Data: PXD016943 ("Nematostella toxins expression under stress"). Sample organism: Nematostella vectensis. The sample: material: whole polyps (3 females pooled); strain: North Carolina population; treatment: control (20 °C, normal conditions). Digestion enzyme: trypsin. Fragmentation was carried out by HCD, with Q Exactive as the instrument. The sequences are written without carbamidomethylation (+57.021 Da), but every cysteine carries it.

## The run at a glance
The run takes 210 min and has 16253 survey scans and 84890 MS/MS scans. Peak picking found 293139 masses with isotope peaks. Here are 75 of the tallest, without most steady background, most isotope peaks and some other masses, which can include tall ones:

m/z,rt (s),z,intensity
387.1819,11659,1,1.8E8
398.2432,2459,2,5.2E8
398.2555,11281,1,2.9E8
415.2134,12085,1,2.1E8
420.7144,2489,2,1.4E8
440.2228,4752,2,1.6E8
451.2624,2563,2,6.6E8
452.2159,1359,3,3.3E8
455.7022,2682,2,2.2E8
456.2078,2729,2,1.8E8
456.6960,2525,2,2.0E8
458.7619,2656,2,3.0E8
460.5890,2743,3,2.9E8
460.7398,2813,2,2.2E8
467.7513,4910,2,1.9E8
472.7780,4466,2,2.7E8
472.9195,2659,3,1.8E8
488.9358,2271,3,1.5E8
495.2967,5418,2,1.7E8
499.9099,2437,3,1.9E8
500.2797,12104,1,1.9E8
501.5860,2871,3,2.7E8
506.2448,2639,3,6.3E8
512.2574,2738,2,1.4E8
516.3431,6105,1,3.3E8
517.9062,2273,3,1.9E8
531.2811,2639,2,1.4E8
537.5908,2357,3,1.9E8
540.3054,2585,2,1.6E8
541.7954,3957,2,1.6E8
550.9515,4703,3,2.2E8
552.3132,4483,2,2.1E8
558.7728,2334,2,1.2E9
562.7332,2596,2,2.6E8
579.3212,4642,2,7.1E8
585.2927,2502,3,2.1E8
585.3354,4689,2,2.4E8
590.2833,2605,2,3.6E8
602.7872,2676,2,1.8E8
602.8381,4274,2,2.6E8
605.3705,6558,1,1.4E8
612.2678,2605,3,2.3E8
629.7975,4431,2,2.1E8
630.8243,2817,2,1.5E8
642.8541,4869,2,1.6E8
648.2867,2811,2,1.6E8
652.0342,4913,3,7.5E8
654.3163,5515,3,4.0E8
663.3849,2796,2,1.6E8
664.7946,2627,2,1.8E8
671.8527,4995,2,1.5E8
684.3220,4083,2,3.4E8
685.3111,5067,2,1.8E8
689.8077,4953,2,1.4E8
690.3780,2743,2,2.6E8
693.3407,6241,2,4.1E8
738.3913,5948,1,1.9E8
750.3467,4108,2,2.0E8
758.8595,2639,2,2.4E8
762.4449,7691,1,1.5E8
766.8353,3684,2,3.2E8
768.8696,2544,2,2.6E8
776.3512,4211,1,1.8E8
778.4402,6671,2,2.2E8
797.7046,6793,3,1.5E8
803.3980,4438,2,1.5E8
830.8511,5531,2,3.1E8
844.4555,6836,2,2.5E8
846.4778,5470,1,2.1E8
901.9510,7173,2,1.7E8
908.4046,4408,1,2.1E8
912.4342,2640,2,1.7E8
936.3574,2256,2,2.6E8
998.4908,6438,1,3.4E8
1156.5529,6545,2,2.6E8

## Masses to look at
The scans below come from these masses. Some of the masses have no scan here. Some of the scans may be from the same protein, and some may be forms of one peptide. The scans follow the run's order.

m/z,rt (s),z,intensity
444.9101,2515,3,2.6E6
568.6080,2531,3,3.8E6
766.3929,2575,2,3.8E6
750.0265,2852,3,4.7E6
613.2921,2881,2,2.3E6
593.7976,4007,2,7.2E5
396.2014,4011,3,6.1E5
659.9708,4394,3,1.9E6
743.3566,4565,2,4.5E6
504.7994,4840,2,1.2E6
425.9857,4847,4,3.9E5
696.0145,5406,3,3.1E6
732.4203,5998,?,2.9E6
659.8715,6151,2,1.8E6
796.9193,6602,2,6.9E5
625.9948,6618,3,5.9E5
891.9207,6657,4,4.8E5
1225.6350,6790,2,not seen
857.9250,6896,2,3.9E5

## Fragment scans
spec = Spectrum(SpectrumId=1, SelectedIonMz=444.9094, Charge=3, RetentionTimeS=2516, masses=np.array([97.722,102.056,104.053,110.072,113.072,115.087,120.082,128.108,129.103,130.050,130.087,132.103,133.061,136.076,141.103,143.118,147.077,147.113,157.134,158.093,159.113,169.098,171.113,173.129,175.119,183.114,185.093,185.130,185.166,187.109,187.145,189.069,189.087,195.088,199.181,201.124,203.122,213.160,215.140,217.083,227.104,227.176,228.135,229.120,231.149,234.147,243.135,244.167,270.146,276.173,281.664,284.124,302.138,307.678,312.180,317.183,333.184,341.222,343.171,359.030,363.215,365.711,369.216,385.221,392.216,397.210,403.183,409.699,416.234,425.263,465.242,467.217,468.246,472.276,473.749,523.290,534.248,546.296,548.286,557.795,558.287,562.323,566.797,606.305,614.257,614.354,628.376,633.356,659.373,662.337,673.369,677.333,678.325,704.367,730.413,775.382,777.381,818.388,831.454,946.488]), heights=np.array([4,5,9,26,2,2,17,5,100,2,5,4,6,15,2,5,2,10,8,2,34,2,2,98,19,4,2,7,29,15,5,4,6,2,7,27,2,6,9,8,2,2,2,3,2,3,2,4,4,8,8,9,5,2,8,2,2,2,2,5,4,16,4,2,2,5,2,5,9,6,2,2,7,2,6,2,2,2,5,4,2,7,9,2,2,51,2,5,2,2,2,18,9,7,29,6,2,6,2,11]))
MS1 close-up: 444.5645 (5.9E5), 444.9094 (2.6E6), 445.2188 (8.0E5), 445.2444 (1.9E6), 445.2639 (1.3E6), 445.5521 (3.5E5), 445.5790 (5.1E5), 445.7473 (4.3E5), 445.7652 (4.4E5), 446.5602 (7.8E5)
Putative peptide: SLSVDTPAHLHR
Chance of being right: 99%
Runners-up: none close
Source protein: Angiotensin-converting enzyme (NEMVEDRAFT_v1g210990, A7SEG1)
Explained peaks: {"175.119": "y1", "312.180": "y2", "425.263": "y3", "562.323": "y4", "281.664": "y4²⁺", "633.356": "y5", "317.183": "y5²⁺", "730.413": "y6", "365.711": "y6²⁺", "831.454": "y7", "416.234": "y7²⁺", "946.488": "y8", "473.749": "y8²⁺", "566.797": "y10²⁺", "201.124": "b2", "158.093": "y1-NH3", "557.795": "y10-H2O²⁺", "558.287": "y10-NH3²⁺", "183.114": "b2-H2O", "270.146": "b3-H2O", "369.216": "b4-H2O", "173.129": "a2", "284.124": "int SVD-H2O", "302.138": "int SVD", "403.183": "int SVDT", "110.072": "imm(H)"}

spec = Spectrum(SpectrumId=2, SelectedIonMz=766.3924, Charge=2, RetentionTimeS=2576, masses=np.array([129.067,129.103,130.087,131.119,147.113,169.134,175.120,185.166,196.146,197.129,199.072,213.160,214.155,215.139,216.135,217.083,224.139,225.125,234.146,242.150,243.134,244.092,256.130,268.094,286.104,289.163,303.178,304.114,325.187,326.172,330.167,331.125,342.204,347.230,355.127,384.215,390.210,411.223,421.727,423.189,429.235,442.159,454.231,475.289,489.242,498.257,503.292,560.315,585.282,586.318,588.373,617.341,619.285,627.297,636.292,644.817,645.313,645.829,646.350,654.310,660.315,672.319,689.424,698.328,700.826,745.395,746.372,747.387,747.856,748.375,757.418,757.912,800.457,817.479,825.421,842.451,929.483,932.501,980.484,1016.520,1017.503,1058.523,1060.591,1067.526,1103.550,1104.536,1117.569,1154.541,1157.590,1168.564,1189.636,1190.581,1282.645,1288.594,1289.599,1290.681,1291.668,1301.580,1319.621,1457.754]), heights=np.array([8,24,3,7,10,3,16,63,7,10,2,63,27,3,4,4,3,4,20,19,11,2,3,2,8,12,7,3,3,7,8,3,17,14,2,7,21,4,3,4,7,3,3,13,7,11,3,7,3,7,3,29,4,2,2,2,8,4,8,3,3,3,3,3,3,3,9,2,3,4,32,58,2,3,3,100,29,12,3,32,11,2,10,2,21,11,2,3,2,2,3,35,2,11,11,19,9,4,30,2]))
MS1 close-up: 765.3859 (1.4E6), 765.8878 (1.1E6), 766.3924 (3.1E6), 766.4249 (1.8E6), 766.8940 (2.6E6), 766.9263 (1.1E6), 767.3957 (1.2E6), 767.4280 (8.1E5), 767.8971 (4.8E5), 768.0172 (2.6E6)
Putative peptide: VLESSSSPQGGLSQR
Chance of being right: 99%
Runners-up: none close
Source protein: Dynactin subunit 2 (NEMVEDRAFT_v1g242304, A7S251)
Explained peaks: {"175.120": "y1", "303.178": "y2", "390.210": "y3", "503.292": "y4", "560.315": "y5", "617.341": "y6", "745.395": "y7", "842.451": "y8", "421.727": "y8²⁺", "929.483": "y9", "1016.520": "y10", "1103.550": "y11", "1190.581": "y12", "1319.621": "y13", "660.315": "y13²⁺", "213.160": "b2", "342.204": "b3", "429.235": "b4", "825.421": "y8-NH3", "411.223": "b4-H2O", "498.257": "b5-H2O", "585.282": "b6-H2O", "672.319": "b7-H2O", "185.166": "a2", "199.072": "int ES-H2O", "215.139": "int LE-CO", "217.083": "int ES", "225.125": "int LE-H2O", "243.134": "int LE", "286.104": "int ESS-H2O", "304.114": "int ESS", "330.167": "int LES"}

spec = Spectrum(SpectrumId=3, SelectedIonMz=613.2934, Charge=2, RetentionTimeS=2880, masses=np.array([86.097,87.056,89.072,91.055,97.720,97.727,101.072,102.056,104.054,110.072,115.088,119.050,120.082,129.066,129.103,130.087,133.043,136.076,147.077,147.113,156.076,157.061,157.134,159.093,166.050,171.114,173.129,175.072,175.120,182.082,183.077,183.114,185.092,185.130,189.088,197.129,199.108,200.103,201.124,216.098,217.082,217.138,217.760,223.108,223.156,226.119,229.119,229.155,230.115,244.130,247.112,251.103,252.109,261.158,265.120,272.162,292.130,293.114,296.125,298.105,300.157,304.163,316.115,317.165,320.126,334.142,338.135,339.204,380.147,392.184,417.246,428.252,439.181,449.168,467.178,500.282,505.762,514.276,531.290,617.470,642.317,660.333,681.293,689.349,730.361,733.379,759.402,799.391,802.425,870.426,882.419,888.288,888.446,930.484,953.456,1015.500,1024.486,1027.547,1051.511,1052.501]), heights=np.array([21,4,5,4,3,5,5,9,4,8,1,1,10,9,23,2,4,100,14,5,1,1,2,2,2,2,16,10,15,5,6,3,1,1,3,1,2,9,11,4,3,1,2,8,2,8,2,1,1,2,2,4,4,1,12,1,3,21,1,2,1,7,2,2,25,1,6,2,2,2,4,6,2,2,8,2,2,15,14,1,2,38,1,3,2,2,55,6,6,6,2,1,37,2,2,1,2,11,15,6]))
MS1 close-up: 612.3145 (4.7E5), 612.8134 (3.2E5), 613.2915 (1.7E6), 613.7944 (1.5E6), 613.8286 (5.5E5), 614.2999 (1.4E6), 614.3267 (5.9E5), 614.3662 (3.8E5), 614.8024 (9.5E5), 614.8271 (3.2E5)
Putative peptide: SSYEVENLER
Chance of being right: 99%
Runners-up: none close
Source protein: Angiotensin-converting enzyme (NEMVEDRAFT_v1g210990, A7SEG1)
Explained peaks: {"175.120": "y1", "304.163": "y2", "417.246": "y3", "531.290": "y4", "660.333": "y5", "759.402": "y6", "888.446": "y7", "1051.511": "y8", "175.072": "b2", "338.135": "b3", "467.178": "b4", "642.317": "y5-H2O", "157.061": "b2-H2O", "320.126": "b3-H2O", "449.168": "b4-H2O", "147.077": "a2", "439.181": "a4", "201.124": "int EV-CO", "223.108": "int SY-CO", "229.119": "int EV", "251.103": "int SY", "265.120": "int YE-CO", "293.114": "int YE", "380.147": "int SYE", "392.184": "int YEV", "86.097": "imm(L/I)", "87.056": "imm(N)", "102.056": "imm(E)", "136.076": "imm(Y)"}

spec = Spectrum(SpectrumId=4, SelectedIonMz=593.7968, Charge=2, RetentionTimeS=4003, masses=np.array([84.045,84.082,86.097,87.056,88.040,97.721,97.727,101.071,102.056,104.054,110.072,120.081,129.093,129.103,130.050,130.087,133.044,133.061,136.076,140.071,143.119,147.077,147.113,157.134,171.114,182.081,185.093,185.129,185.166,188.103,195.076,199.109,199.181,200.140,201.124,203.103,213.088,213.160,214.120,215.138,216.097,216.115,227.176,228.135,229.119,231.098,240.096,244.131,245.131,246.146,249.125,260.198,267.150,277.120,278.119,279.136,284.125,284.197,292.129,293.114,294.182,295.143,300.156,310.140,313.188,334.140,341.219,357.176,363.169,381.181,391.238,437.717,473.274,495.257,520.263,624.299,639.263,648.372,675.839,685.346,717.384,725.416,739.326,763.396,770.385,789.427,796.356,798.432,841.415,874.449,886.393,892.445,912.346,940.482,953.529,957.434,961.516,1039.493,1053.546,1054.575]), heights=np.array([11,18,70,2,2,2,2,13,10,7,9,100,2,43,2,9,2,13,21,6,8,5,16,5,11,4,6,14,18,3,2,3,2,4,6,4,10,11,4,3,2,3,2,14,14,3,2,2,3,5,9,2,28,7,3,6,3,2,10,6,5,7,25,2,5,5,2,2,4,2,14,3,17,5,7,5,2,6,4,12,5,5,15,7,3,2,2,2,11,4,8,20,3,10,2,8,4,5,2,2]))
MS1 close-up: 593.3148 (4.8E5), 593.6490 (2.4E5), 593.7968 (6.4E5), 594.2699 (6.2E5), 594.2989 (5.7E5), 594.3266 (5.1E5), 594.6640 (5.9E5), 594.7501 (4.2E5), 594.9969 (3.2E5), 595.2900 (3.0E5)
Putative peptide: FFEDKEPFK
Chance of being right: 90%
Runners-up: none close
Source protein: Calnexin (NEMVEDRAFT_v1g80092, A7RFV3)
Explained peaks: {"147.113": "y1", "294.182": "y2", "391.238": "y3", "648.372": "y5", "763.396": "y6", "892.445": "y7", "1039.493": "y8", "520.263": "y8²⁺", "295.143": "b2", "796.356": "b6", "129.103": "y1-H2O", "130.087": "y1-NH3", "437.717": "y7-H2O²⁺", "267.150": "a2", "84.045": "imm(E-H2O)", "84.082": "imm(K-NH3)", "88.040": "imm(D)", "102.056": "imm(E)", "120.081": "imm(F)"}

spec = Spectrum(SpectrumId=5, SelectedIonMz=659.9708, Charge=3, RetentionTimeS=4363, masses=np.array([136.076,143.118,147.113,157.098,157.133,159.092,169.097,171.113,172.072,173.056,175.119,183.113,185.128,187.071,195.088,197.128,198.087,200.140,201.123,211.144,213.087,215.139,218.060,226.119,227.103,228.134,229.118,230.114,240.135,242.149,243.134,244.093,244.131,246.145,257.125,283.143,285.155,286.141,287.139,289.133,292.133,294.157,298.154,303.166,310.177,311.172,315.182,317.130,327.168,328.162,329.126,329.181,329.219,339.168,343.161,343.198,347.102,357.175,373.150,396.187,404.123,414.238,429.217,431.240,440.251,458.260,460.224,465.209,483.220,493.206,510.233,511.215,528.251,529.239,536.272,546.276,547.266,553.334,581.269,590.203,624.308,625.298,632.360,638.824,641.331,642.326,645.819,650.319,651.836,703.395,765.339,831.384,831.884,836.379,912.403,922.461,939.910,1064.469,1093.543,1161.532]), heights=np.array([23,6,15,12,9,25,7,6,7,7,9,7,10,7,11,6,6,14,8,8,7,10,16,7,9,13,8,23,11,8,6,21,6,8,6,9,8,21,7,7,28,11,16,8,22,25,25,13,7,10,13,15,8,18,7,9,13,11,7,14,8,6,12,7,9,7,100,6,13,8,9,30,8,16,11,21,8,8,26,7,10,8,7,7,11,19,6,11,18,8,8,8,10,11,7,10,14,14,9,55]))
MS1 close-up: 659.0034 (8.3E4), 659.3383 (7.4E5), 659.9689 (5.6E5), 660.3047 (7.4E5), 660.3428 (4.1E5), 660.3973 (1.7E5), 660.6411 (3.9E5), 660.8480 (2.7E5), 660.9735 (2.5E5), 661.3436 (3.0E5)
Putative peptide: VGCGEWKPPMADNPEYK
Chance of being right: 99%
Runners-up: none close
Source protein: Calnexin (NEMVEDRAFT_v1g80092, A7RFV3)
Explained peaks: {"147.113": "y1", "310.177": "y2", "536.272": "y4", "650.319": "y5", "765.339": "y6", "836.379": "y7", "1064.469": "y9", "1161.532": "y10", "581.269": "y10²⁺", "831.384": "y14²⁺", "939.910": "y16²⁺", "157.098": "b2", "317.130": "b3", "289.133": "a3", "347.102": "int CGE", "373.150": "int GEW", "404.123": "int GCGE", "136.076": "imm(Y)", "159.092": "imm(W)", "831.884": "y14²⁺ isotope"}

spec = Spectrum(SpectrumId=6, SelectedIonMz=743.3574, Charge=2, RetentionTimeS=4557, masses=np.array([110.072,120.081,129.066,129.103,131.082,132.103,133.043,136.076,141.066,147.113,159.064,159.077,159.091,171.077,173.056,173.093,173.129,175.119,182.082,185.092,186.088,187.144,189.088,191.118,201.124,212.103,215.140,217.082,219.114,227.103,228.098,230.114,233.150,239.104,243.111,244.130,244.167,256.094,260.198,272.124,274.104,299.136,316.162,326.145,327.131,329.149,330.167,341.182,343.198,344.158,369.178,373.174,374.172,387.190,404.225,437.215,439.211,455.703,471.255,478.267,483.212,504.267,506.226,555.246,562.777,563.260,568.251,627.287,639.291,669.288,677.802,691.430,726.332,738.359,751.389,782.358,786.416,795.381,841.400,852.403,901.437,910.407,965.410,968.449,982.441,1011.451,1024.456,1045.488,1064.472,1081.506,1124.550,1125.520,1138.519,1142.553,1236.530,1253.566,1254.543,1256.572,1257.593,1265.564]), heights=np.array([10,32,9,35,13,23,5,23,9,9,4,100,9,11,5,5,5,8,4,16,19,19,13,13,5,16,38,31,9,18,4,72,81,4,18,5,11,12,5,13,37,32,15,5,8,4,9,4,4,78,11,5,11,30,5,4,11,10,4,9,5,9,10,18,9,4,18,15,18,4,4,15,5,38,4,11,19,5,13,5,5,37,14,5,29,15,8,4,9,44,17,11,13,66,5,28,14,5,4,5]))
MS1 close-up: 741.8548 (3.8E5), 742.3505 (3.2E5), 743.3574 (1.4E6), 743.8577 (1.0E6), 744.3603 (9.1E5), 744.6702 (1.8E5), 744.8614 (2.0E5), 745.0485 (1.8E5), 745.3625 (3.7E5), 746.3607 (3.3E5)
Putative peptide: TGANPGFHEAVGDTL
Chance of being right: 99%
Runners-up: none close
Source protein: Angiotensin-converting enzyme (NEMVEDRAFT_v1g210990, A7SEG1)
Explained peaks: {"132.103": "y1", "233.150": "y2", "504.267": "y5", "841.400": "y8", "1045.488": "y10", "1142.553": "y11", "1256.572": "y12", "159.077": "b2", "230.114": "b3", "344.158": "b4", "782.358": "b8", "982.441": "b10", "1081.506": "b11", "1138.519": "b12", "1253.566": "b13", "627.287": "b13²⁺", "677.802": "b14²⁺", "215.140": "y2-H2O", "330.167": "y3-H2O", "387.190": "y4-H2O", "1124.550": "y11-H2O", "562.777": "y11-H2O²⁺", "141.066": "b2-H2O", "212.103": "b3-H2O", "326.145": "b4-H2O", "327.131": "b4-NH3", "965.410": "b10-NH3", "483.212": "b10-NH3²⁺", "1064.472": "b11-NH3", "1236.530": "b13-NH3", "669.288": "b14-NH3²⁺", "131.082": "a2", "316.162": "a4", "129.066": "int GA", "173.056": "int GD", "186.088": "int AN", "189.088": "int DT-CO", "217.082": "int DT", "243.111": "int GAN", "256.094": "int GDT-H2O", "272.124": "int VGD", "274.104": "int GDT", "373.174": "int VGDT", "437.215": "int HEAV", "439.211": "int PGFH", "568.251": "int PGFHE", "639.291": "int PGFHEA", "110.072": "imm(H)", "120.081": "imm(F)"}

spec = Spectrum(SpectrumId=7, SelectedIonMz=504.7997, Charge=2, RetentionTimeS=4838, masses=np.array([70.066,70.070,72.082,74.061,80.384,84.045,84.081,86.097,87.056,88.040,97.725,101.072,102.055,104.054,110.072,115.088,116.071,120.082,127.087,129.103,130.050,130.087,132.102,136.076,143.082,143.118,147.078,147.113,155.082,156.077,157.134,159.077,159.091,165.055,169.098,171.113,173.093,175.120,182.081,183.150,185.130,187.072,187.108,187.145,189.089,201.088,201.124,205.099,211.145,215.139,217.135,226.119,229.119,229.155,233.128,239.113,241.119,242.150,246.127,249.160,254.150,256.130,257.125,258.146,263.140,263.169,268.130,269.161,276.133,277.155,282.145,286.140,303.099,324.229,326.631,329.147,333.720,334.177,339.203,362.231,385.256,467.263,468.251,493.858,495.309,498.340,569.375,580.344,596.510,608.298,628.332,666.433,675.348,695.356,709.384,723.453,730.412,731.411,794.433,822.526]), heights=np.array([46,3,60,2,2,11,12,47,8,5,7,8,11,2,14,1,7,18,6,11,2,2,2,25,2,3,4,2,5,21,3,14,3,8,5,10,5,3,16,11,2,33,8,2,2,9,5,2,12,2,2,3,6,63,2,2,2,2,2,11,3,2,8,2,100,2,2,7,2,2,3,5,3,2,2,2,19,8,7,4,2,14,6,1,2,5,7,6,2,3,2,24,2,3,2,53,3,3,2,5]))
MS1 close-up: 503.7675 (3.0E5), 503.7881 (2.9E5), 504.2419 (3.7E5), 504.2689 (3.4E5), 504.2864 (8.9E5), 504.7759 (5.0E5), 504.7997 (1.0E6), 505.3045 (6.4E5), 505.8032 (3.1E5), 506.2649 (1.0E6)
Putative peptide: DAVGPAIRPL
Chance of being right: 99%
Runners-up: none close
Source protein: Angiotensin-converting enzyme (NEMVEDRAFT_v1g210990, A7SEG1)
Explained peaks: {"132.102": "y1", "229.155": "y2", "385.256": "y3", "498.340": "y4", "569.375": "y5", "666.433": "y6", "333.720": "y6²⁺", "723.453": "y7", "362.231": "y7²⁺", "822.526": "y8", "187.072": "b2", "286.140": "b3", "211.145": "y2-H2O", "268.130": "b3-H2O", "88.040": "a1", "159.077": "a2", "258.146": "a3", "127.087": "int GP-CO", "143.118": "int AV-CO", "155.082": "int GP", "157.134": "int AI-CO", "169.098": "int PA", "171.113": "int AV", "185.130": "int AI", "226.119": "int GPA", "254.150": "int VGP", "339.203": "int GPAI", "70.066": "imm(P)", "72.082": "imm(V)", "86.097": "imm(L/I)"}

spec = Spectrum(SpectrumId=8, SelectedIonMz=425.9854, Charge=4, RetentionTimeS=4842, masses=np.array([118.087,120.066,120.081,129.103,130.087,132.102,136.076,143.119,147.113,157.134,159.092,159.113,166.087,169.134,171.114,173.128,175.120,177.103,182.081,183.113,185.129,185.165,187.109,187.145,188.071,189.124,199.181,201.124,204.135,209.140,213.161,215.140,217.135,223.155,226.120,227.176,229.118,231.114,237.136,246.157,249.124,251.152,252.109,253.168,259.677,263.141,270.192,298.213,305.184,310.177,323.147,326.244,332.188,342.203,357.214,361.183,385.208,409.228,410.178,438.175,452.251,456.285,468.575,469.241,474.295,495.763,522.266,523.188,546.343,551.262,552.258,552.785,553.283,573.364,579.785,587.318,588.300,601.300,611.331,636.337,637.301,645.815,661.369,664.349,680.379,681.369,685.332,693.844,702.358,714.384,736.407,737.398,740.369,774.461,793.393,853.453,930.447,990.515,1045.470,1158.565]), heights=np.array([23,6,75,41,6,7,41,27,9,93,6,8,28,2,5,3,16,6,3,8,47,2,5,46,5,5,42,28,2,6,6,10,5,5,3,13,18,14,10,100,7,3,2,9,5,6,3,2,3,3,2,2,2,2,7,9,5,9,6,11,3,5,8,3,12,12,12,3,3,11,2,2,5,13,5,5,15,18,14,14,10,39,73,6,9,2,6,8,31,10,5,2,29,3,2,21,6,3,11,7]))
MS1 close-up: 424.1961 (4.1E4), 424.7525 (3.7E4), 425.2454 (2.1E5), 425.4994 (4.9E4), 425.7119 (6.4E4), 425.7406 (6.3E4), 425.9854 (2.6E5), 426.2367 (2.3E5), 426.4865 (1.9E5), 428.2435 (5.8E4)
Putative peptide: IALLDANHIEHIDAR
Chance of being right: 99%
Runners-up: none close
Source protein: Dynactin subunit 2 (NEMVEDRAFT_v1g242304, A7S251)
Explained peaks: {"175.120": "y1", "246.157": "y2", "361.183": "y3", "611.331": "y5", "740.369": "y6", "853.453": "y7", "990.515": "y8", "495.763": "y8²⁺", "552.785": "y9²⁺", "588.300": "y10²⁺", "645.815": "y11²⁺", "702.358": "y12²⁺", "468.575": "y12³⁺", "185.129": "b2", "298.213": "b3", "1158.565": "y10-NH3", "579.785": "y10-NH3²⁺", "637.301": "y11-NH3²⁺", "693.844": "y12-NH3²⁺", "157.134": "a2", "323.147": "int ANH", "342.203": "int LLD", "438.175": "int DANH"}

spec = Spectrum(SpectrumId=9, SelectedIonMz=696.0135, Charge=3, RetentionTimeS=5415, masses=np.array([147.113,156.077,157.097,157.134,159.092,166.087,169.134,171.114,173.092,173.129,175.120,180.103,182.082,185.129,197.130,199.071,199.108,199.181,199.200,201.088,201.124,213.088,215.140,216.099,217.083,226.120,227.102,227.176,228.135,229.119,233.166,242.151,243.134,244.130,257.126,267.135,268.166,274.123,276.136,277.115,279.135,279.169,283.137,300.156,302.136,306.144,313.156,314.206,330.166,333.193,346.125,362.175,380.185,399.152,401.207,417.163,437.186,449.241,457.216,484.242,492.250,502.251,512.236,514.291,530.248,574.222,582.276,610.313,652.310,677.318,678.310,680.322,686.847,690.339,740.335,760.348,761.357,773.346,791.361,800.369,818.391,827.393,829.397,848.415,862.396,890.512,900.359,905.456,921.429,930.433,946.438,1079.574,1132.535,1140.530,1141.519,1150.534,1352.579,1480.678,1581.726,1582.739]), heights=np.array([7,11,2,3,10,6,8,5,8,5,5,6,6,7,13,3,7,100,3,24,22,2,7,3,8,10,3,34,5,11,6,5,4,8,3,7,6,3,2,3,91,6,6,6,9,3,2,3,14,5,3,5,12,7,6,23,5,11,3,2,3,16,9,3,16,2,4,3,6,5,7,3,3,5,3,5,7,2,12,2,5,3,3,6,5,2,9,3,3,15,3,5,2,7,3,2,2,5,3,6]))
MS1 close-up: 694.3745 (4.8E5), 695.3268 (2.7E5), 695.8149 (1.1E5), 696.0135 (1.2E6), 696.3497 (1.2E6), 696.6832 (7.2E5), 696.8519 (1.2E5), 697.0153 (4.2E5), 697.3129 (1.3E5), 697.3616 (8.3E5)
Putative peptide: LLSDGQGFKPESFGDKTPY
Chance of being right: 99%
Runners-up: none close
Source protein: Calnexin (NEMVEDRAFT_v1g80092, A7RFV3)
Explained peaks: {"182.082": "y1", "279.135": "y2", "380.185": "y3", "680.322": "y6", "827.393": "y7", "1140.530": "y10", "829.397": "y15²⁺", "930.433": "y17²⁺", "227.176": "b2", "314.206": "b3", "818.391": "b8", "362.175": "y3-H2O", "1582.739": "y14-H2O", "921.429": "y17-H2O²⁺", "199.181": "a2", "690.339": "precursor-NH3³⁺", "333.193": "int GFK"}

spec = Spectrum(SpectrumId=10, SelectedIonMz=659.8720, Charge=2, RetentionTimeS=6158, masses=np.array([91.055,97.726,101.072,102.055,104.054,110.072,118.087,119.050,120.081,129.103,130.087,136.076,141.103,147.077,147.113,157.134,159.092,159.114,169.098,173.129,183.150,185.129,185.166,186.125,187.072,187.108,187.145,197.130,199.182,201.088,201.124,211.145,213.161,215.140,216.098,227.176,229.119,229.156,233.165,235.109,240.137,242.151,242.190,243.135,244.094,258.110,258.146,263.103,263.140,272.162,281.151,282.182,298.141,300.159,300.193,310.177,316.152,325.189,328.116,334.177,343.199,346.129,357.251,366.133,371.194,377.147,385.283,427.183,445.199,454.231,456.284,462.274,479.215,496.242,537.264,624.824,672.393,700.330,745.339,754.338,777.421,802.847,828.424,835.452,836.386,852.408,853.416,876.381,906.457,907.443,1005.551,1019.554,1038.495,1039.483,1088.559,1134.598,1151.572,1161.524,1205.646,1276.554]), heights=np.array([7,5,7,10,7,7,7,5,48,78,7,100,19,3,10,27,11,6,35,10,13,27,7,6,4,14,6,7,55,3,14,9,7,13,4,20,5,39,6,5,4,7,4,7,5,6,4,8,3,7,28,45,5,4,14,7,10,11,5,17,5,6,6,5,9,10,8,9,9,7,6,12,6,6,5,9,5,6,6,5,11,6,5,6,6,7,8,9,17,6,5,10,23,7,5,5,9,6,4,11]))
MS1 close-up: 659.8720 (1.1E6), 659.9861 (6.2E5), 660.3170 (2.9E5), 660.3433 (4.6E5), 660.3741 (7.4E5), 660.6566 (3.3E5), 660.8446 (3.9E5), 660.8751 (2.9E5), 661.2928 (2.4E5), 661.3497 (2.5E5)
Putative peptide: IAEGLYSDLKPL
Chance of being right: 90%
Runners-up: none close
Source protein: Angiotensin-converting enzyme (NEMVEDRAFT_v1g210990, A7SEG1)
Explained peaks: {"229.156": "y2", "357.251": "y3", "672.393": "y6", "835.452": "y7", "1134.598": "y10", "1205.646": "y11", "185.129": "b2", "371.194": "b4", "211.145": "y2-H2O", "157.134": "a2", "343.199": "a4", "102.055": "imm(E)", "136.076": "imm(Y)"}

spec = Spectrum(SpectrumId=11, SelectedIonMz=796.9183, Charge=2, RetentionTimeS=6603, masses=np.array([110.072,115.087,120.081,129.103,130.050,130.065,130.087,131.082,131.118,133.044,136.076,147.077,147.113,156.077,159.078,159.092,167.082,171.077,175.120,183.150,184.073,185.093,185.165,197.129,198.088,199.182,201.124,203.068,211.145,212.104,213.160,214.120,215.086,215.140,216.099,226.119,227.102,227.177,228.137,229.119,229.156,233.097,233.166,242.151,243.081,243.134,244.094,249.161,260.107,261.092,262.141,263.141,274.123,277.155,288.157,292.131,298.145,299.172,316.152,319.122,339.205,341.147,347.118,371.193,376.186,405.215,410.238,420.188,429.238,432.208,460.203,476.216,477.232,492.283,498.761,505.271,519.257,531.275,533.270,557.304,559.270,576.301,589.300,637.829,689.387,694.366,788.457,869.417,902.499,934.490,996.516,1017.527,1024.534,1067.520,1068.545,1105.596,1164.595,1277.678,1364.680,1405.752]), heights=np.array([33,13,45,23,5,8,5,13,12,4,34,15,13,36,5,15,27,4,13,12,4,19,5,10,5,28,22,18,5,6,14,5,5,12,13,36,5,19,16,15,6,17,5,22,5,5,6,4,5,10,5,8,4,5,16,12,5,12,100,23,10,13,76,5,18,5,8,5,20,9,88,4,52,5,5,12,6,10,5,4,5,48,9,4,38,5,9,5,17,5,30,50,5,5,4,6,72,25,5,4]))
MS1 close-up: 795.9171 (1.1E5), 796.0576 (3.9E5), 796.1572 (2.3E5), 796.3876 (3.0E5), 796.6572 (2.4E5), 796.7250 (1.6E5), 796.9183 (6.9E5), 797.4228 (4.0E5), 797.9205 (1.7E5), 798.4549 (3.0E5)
Putative peptide: SDILFDNVIVTNDK
Chance of being right: 99%
Runners-up: none close
Source protein: Calnexin (NEMVEDRAFT_v1g80092, A7RFV3)
Explained peaks: {"147.113": "y1", "262.141": "y2", "376.186": "y3", "477.232": "y4", "689.387": "y6", "788.457": "y7", "902.499": "y8", "1164.595": "y10", "1277.678": "y11", "203.068": "b2", "316.152": "b3", "429.238": "b4", "576.301": "b5", "1017.527": "b9", "129.103": "y1-H2O", "130.087": "y1-NH3", "460.203": "y4-NH3", "559.270": "y5-NH3", "298.145": "b3-H2O", "288.157": "a3", "185.165": "int VI-CO", "198.088": "int TN-H2O", "199.182": "int IL-CO", "201.124": "int VT", "213.160": "int VI", "214.120": "int NV", "216.099": "int TN", "227.177": "int IL", "229.119": "int DI", "476.216": "int FDNV", "120.081": "imm(F)"}

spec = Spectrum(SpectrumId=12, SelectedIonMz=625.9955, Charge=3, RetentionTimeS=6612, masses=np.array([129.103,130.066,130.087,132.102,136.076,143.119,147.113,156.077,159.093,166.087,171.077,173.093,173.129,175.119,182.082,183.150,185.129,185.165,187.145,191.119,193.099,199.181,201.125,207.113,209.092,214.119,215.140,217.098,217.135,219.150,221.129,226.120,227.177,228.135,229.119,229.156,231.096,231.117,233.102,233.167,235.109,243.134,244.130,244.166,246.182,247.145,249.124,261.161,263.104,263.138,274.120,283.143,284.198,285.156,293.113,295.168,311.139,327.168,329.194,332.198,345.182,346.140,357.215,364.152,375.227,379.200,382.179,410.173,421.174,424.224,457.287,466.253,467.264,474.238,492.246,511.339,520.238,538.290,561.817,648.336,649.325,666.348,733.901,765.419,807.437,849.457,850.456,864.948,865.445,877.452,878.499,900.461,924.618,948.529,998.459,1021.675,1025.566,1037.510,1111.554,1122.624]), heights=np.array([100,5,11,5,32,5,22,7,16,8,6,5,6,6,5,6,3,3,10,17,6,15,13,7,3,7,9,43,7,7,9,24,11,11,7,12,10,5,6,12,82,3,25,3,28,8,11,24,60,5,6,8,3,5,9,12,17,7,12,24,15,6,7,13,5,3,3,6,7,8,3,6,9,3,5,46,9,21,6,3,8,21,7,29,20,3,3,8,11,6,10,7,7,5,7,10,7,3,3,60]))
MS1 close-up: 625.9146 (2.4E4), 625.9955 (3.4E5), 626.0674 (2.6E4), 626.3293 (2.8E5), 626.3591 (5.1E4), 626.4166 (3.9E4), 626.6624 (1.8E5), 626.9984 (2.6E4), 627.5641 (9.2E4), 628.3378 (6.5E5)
Putative peptide: FDFTDKPFIVQYEVK
Chance of being right: 99%
Runners-up: none close
Source protein: Calnexin (NEMVEDRAFT_v1g80092, A7RFV3)
Explained peaks: {"147.113": "y1", "246.182": "y2", "375.227": "y3", "538.290": "y4", "666.348": "y5", "765.419": "y6", "878.499": "y7", "1025.566": "y8", "1122.624": "y9", "561.817": "y9²⁺", "733.901": "y12²⁺", "807.437": "y13²⁺", "864.948": "y14²⁺", "263.104": "b2", "410.173": "b3", "998.459": "b8", "1111.554": "b9", "129.103": "y1-H2O", "130.087": "y1-NH3", "229.156": "y2-NH3", "357.215": "y3-H2O", "648.336": "y5-H2O", "649.325": "y5-NH3", "235.109": "a2", "382.179": "a3", "346.140": "int DFT-H2O", "364.152": "int DFT", "421.174": "int QYE", "492.246": "int FTDK", "520.238": "int VQYE", "136.076": "imm(Y)", "865.445": "y14²⁺ isotope"}

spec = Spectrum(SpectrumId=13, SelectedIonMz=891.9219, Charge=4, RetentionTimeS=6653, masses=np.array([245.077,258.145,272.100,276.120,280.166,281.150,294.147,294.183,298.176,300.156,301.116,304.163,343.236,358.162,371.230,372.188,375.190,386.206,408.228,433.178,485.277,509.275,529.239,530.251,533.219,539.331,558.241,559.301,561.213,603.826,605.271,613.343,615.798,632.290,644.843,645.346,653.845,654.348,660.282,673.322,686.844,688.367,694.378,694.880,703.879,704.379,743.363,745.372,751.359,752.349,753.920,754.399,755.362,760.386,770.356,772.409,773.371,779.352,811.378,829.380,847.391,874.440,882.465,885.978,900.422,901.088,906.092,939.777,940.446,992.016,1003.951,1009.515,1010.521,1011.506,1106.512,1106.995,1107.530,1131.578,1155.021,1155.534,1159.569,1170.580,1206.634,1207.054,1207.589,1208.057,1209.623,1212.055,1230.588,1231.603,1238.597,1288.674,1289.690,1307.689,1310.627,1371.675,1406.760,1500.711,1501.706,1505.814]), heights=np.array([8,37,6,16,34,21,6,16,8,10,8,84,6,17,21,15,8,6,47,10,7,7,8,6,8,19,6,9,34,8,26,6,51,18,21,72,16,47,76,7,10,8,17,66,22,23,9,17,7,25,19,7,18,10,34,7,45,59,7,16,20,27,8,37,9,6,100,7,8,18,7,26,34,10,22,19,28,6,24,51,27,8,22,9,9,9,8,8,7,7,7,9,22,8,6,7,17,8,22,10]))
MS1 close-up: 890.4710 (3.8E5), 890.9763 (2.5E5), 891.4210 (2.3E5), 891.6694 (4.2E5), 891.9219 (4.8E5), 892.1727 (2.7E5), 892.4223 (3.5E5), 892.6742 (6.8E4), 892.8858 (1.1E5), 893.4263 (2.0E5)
Putative peptide: GSLLEDMTPPVNPPAEIEDPDDKRPEDWDER via the M+2 peak
Chance of being right: 90%
Runners-up: none close
Source protein: Calnexin (NEMVEDRAFT_v1g80092, A7RFV3)
Explained peaks: {"304.163": "y2", "605.271": "y4", "1230.588": "y9", "615.798": "y9²⁺", "673.322": "y10²⁺", "779.352": "y12²⁺", "558.241": "y13³⁺", "1106.512": "y18²⁺", "1155.021": "y19²⁺", "770.356": "y19³⁺", "1212.055": "y20²⁺", "906.092": "y23³⁺", "939.777": "y24³⁺", "258.145": "b3", "371.230": "b4", "847.391": "b8", "829.380": "b8-H2O", "343.236": "a4", "294.183": "int PPV", "358.162": "int LED", "408.228": "int PPVN"}

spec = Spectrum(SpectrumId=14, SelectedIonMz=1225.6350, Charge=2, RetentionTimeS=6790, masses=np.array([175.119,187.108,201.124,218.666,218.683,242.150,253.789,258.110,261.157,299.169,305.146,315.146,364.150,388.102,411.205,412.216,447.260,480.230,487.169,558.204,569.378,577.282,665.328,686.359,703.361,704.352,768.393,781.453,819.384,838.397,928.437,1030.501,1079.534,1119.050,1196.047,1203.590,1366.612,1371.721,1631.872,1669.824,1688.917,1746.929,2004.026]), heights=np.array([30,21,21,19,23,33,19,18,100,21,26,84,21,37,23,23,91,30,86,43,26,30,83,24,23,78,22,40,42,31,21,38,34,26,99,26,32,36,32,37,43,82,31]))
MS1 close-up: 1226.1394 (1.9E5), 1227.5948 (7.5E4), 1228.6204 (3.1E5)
Putative peptide: TLVVRPDNTFEVFIDQESVNK
Chance of being right: 90%
Runners-up: none close
Source protein: Calnexin (NEMVEDRAFT_v1g80092, A7RFV3)
Explained peaks: {"261.157": "y2", "447.260": "y4", "704.352": "y6", "819.384": "y7", "1079.534": "y9", "1669.824": "y14", "569.378": "b5", "781.453": "b7", "1371.721": "b12", "686.359": "b12²⁺", "1631.872": "b14", "1746.929": "b15", "2004.026": "b17"}

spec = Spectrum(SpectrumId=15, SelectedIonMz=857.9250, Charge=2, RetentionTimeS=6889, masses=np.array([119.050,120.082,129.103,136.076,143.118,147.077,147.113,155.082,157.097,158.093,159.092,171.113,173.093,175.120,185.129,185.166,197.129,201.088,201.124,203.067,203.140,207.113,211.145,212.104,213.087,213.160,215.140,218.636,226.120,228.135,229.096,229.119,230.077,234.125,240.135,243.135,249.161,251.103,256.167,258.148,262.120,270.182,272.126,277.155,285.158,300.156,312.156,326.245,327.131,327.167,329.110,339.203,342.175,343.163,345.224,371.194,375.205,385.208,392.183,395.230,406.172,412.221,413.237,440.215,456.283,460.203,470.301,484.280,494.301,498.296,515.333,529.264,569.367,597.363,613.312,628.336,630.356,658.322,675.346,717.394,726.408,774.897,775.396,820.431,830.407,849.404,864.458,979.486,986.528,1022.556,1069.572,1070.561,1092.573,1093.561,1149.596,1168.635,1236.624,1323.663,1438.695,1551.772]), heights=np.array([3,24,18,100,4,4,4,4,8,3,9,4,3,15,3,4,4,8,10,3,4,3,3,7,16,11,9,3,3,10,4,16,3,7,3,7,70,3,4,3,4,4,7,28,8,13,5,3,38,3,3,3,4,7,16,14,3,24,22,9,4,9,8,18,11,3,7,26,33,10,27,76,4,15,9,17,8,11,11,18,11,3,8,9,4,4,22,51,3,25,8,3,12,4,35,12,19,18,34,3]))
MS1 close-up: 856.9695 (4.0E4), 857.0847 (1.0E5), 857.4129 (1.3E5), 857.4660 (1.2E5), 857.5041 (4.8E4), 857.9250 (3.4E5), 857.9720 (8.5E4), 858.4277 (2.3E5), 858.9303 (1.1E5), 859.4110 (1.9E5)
Putative peptide: YLDSSGIDFSDGIGLR
Chance of being right: 99%
Runners-up: none close
Source protein: Dynactin subunit 2 (NEMVEDRAFT_v1g242304, A7S251)
Explained peaks: {"175.120": "y1", "345.224": "y3", "515.333": "y5", "630.356": "y6", "717.394": "y7", "864.458": "y8", "979.486": "y9", "1092.573": "y10", "1149.596": "y11", "1236.624": "y12", "1323.663": "y13", "1438.695": "y14", "1551.772": "y15", "277.155": "b2", "392.183": "b3", "158.093": "y1-NH3", "249.161": "a2", "849.404": "precursor-NH3²⁺", "143.118": "int GI-CO", "171.113": "int GI", "201.124": "int LD-CO", "203.067": "int DS", "228.135": "int GIG", "229.119": "int LD", "240.135": "int SGI-H2O", "258.148": "int SGI", "343.163": "int DGIG", "120.082": "imm(F)", "136.076": "imm(Y)"}

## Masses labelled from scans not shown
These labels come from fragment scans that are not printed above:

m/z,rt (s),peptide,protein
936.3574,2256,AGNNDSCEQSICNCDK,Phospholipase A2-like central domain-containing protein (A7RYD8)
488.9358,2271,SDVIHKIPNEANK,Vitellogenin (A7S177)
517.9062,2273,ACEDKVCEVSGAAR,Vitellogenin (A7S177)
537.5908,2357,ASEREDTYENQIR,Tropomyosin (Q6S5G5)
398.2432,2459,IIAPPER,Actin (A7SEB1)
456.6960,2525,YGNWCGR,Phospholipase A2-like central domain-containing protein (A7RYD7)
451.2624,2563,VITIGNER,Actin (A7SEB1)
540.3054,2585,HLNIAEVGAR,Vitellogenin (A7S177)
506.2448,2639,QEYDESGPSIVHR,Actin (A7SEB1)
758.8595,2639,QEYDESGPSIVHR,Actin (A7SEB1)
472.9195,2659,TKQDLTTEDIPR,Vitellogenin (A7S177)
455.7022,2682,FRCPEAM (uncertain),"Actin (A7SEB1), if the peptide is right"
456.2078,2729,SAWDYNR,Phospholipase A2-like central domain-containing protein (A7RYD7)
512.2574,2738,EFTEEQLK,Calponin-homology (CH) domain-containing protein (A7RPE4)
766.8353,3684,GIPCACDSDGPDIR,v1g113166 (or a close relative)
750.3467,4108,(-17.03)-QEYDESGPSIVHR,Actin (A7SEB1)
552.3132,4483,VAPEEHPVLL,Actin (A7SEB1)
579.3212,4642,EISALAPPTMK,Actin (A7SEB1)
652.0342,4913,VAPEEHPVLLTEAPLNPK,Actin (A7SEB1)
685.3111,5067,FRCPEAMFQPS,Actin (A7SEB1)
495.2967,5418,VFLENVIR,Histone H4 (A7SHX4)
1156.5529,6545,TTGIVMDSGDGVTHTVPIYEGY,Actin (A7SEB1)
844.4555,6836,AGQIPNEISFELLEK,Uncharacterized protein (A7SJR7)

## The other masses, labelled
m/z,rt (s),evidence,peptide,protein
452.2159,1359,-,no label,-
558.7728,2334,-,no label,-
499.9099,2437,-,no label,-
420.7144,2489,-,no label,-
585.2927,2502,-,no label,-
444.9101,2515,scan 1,SLSVDTPAHLHR,Angiotensin-converting enzyme (A7SEG1)
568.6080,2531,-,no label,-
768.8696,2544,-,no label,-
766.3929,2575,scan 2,VLESSSSPQGGLSQR,Dynactin subunit 2 (A7S251)
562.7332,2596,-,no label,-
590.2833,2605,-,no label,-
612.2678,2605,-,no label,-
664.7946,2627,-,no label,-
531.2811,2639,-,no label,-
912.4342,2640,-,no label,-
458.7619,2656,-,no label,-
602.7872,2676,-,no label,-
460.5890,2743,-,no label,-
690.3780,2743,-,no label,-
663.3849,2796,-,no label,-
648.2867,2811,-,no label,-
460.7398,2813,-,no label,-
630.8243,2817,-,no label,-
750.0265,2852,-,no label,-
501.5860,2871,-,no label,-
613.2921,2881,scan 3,SSYEVENLER,Angiotensin-converting enzyme (A7SEG1)
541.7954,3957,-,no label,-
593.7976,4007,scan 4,FFEDKEPFK,Calnexin (A7RFV3)
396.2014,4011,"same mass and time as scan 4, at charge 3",FFEDKEPFK,Calnexin (A7RFV3)
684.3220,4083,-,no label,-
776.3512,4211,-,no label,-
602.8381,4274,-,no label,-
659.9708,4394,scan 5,VGCGEWKPPMADNPEYK,Calnexin (A7RFV3)
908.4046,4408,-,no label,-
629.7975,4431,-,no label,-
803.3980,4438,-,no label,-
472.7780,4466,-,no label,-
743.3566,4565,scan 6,TGANPGFHEAVGDTL,Angiotensin-converting enzyme (A7SEG1)
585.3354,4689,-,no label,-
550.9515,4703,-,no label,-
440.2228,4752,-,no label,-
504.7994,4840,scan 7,DAVGPAIRPL,Angiotensin-converting enzyme (A7SEG1)
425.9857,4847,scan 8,IALLDANHIEHIDAR,Dynactin subunit 2 (A7S251)
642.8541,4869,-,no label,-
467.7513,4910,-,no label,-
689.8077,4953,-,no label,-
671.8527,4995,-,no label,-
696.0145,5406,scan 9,LLSDGQGFKPESFGDKTPY,Calnexin (A7RFV3)
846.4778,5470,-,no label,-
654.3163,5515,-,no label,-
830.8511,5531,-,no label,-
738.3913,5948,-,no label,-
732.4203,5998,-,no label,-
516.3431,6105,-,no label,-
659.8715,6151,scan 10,IAEGLYSDLKPL,Angiotensin-converting enzyme (A7SEG1)
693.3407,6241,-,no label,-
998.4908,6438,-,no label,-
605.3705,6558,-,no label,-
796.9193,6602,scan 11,SDILFDNVIVTNDK,Calnexin (A7RFV3)
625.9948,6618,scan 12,FDFTDKPFIVQYEVK,Calnexin (A7RFV3)
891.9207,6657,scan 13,GSLLEDMTPPVNPPAEIEDPDDKRPEDWDER via the M+2 peak,Calnexin (A7RFV3)
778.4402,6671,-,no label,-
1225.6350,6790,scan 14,TLVVRPDNTFEVFIDQESVNK,Calnexin (A7RFV3)
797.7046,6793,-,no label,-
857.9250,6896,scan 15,YLDSSGIDFSDGIGLR,Dynactin subunit 2 (A7S251)
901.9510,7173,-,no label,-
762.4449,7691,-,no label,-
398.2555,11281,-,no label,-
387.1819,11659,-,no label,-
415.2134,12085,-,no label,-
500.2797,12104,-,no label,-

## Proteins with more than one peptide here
- Scans 1, 3, 6, 7 and 10: 5 peptides of Angiotensin-converting enzyme (NEMVEDRAFT_v1g210990, A7SEG1). These scans cover residues 170-179, 205-226 and 383-409 of its 633 residues.
- Scans 2, 8 and 15: 3 peptides of Dynactin subunit 2 (NEMVEDRAFT_v1g242304, A7S251). These scans cover residues 60-75, 161-175 and 265-279 of its 403 residues.
- Scans 4, 5, 9, 11, 12, 13 and 14: 7 peptides of Calnexin (NEMVEDRAFT_v1g80092, A7RFV3). These scans cover residues 57-71, 85-103, 157-208, 281-297, 324-332 and 348-361 of its 433 residues.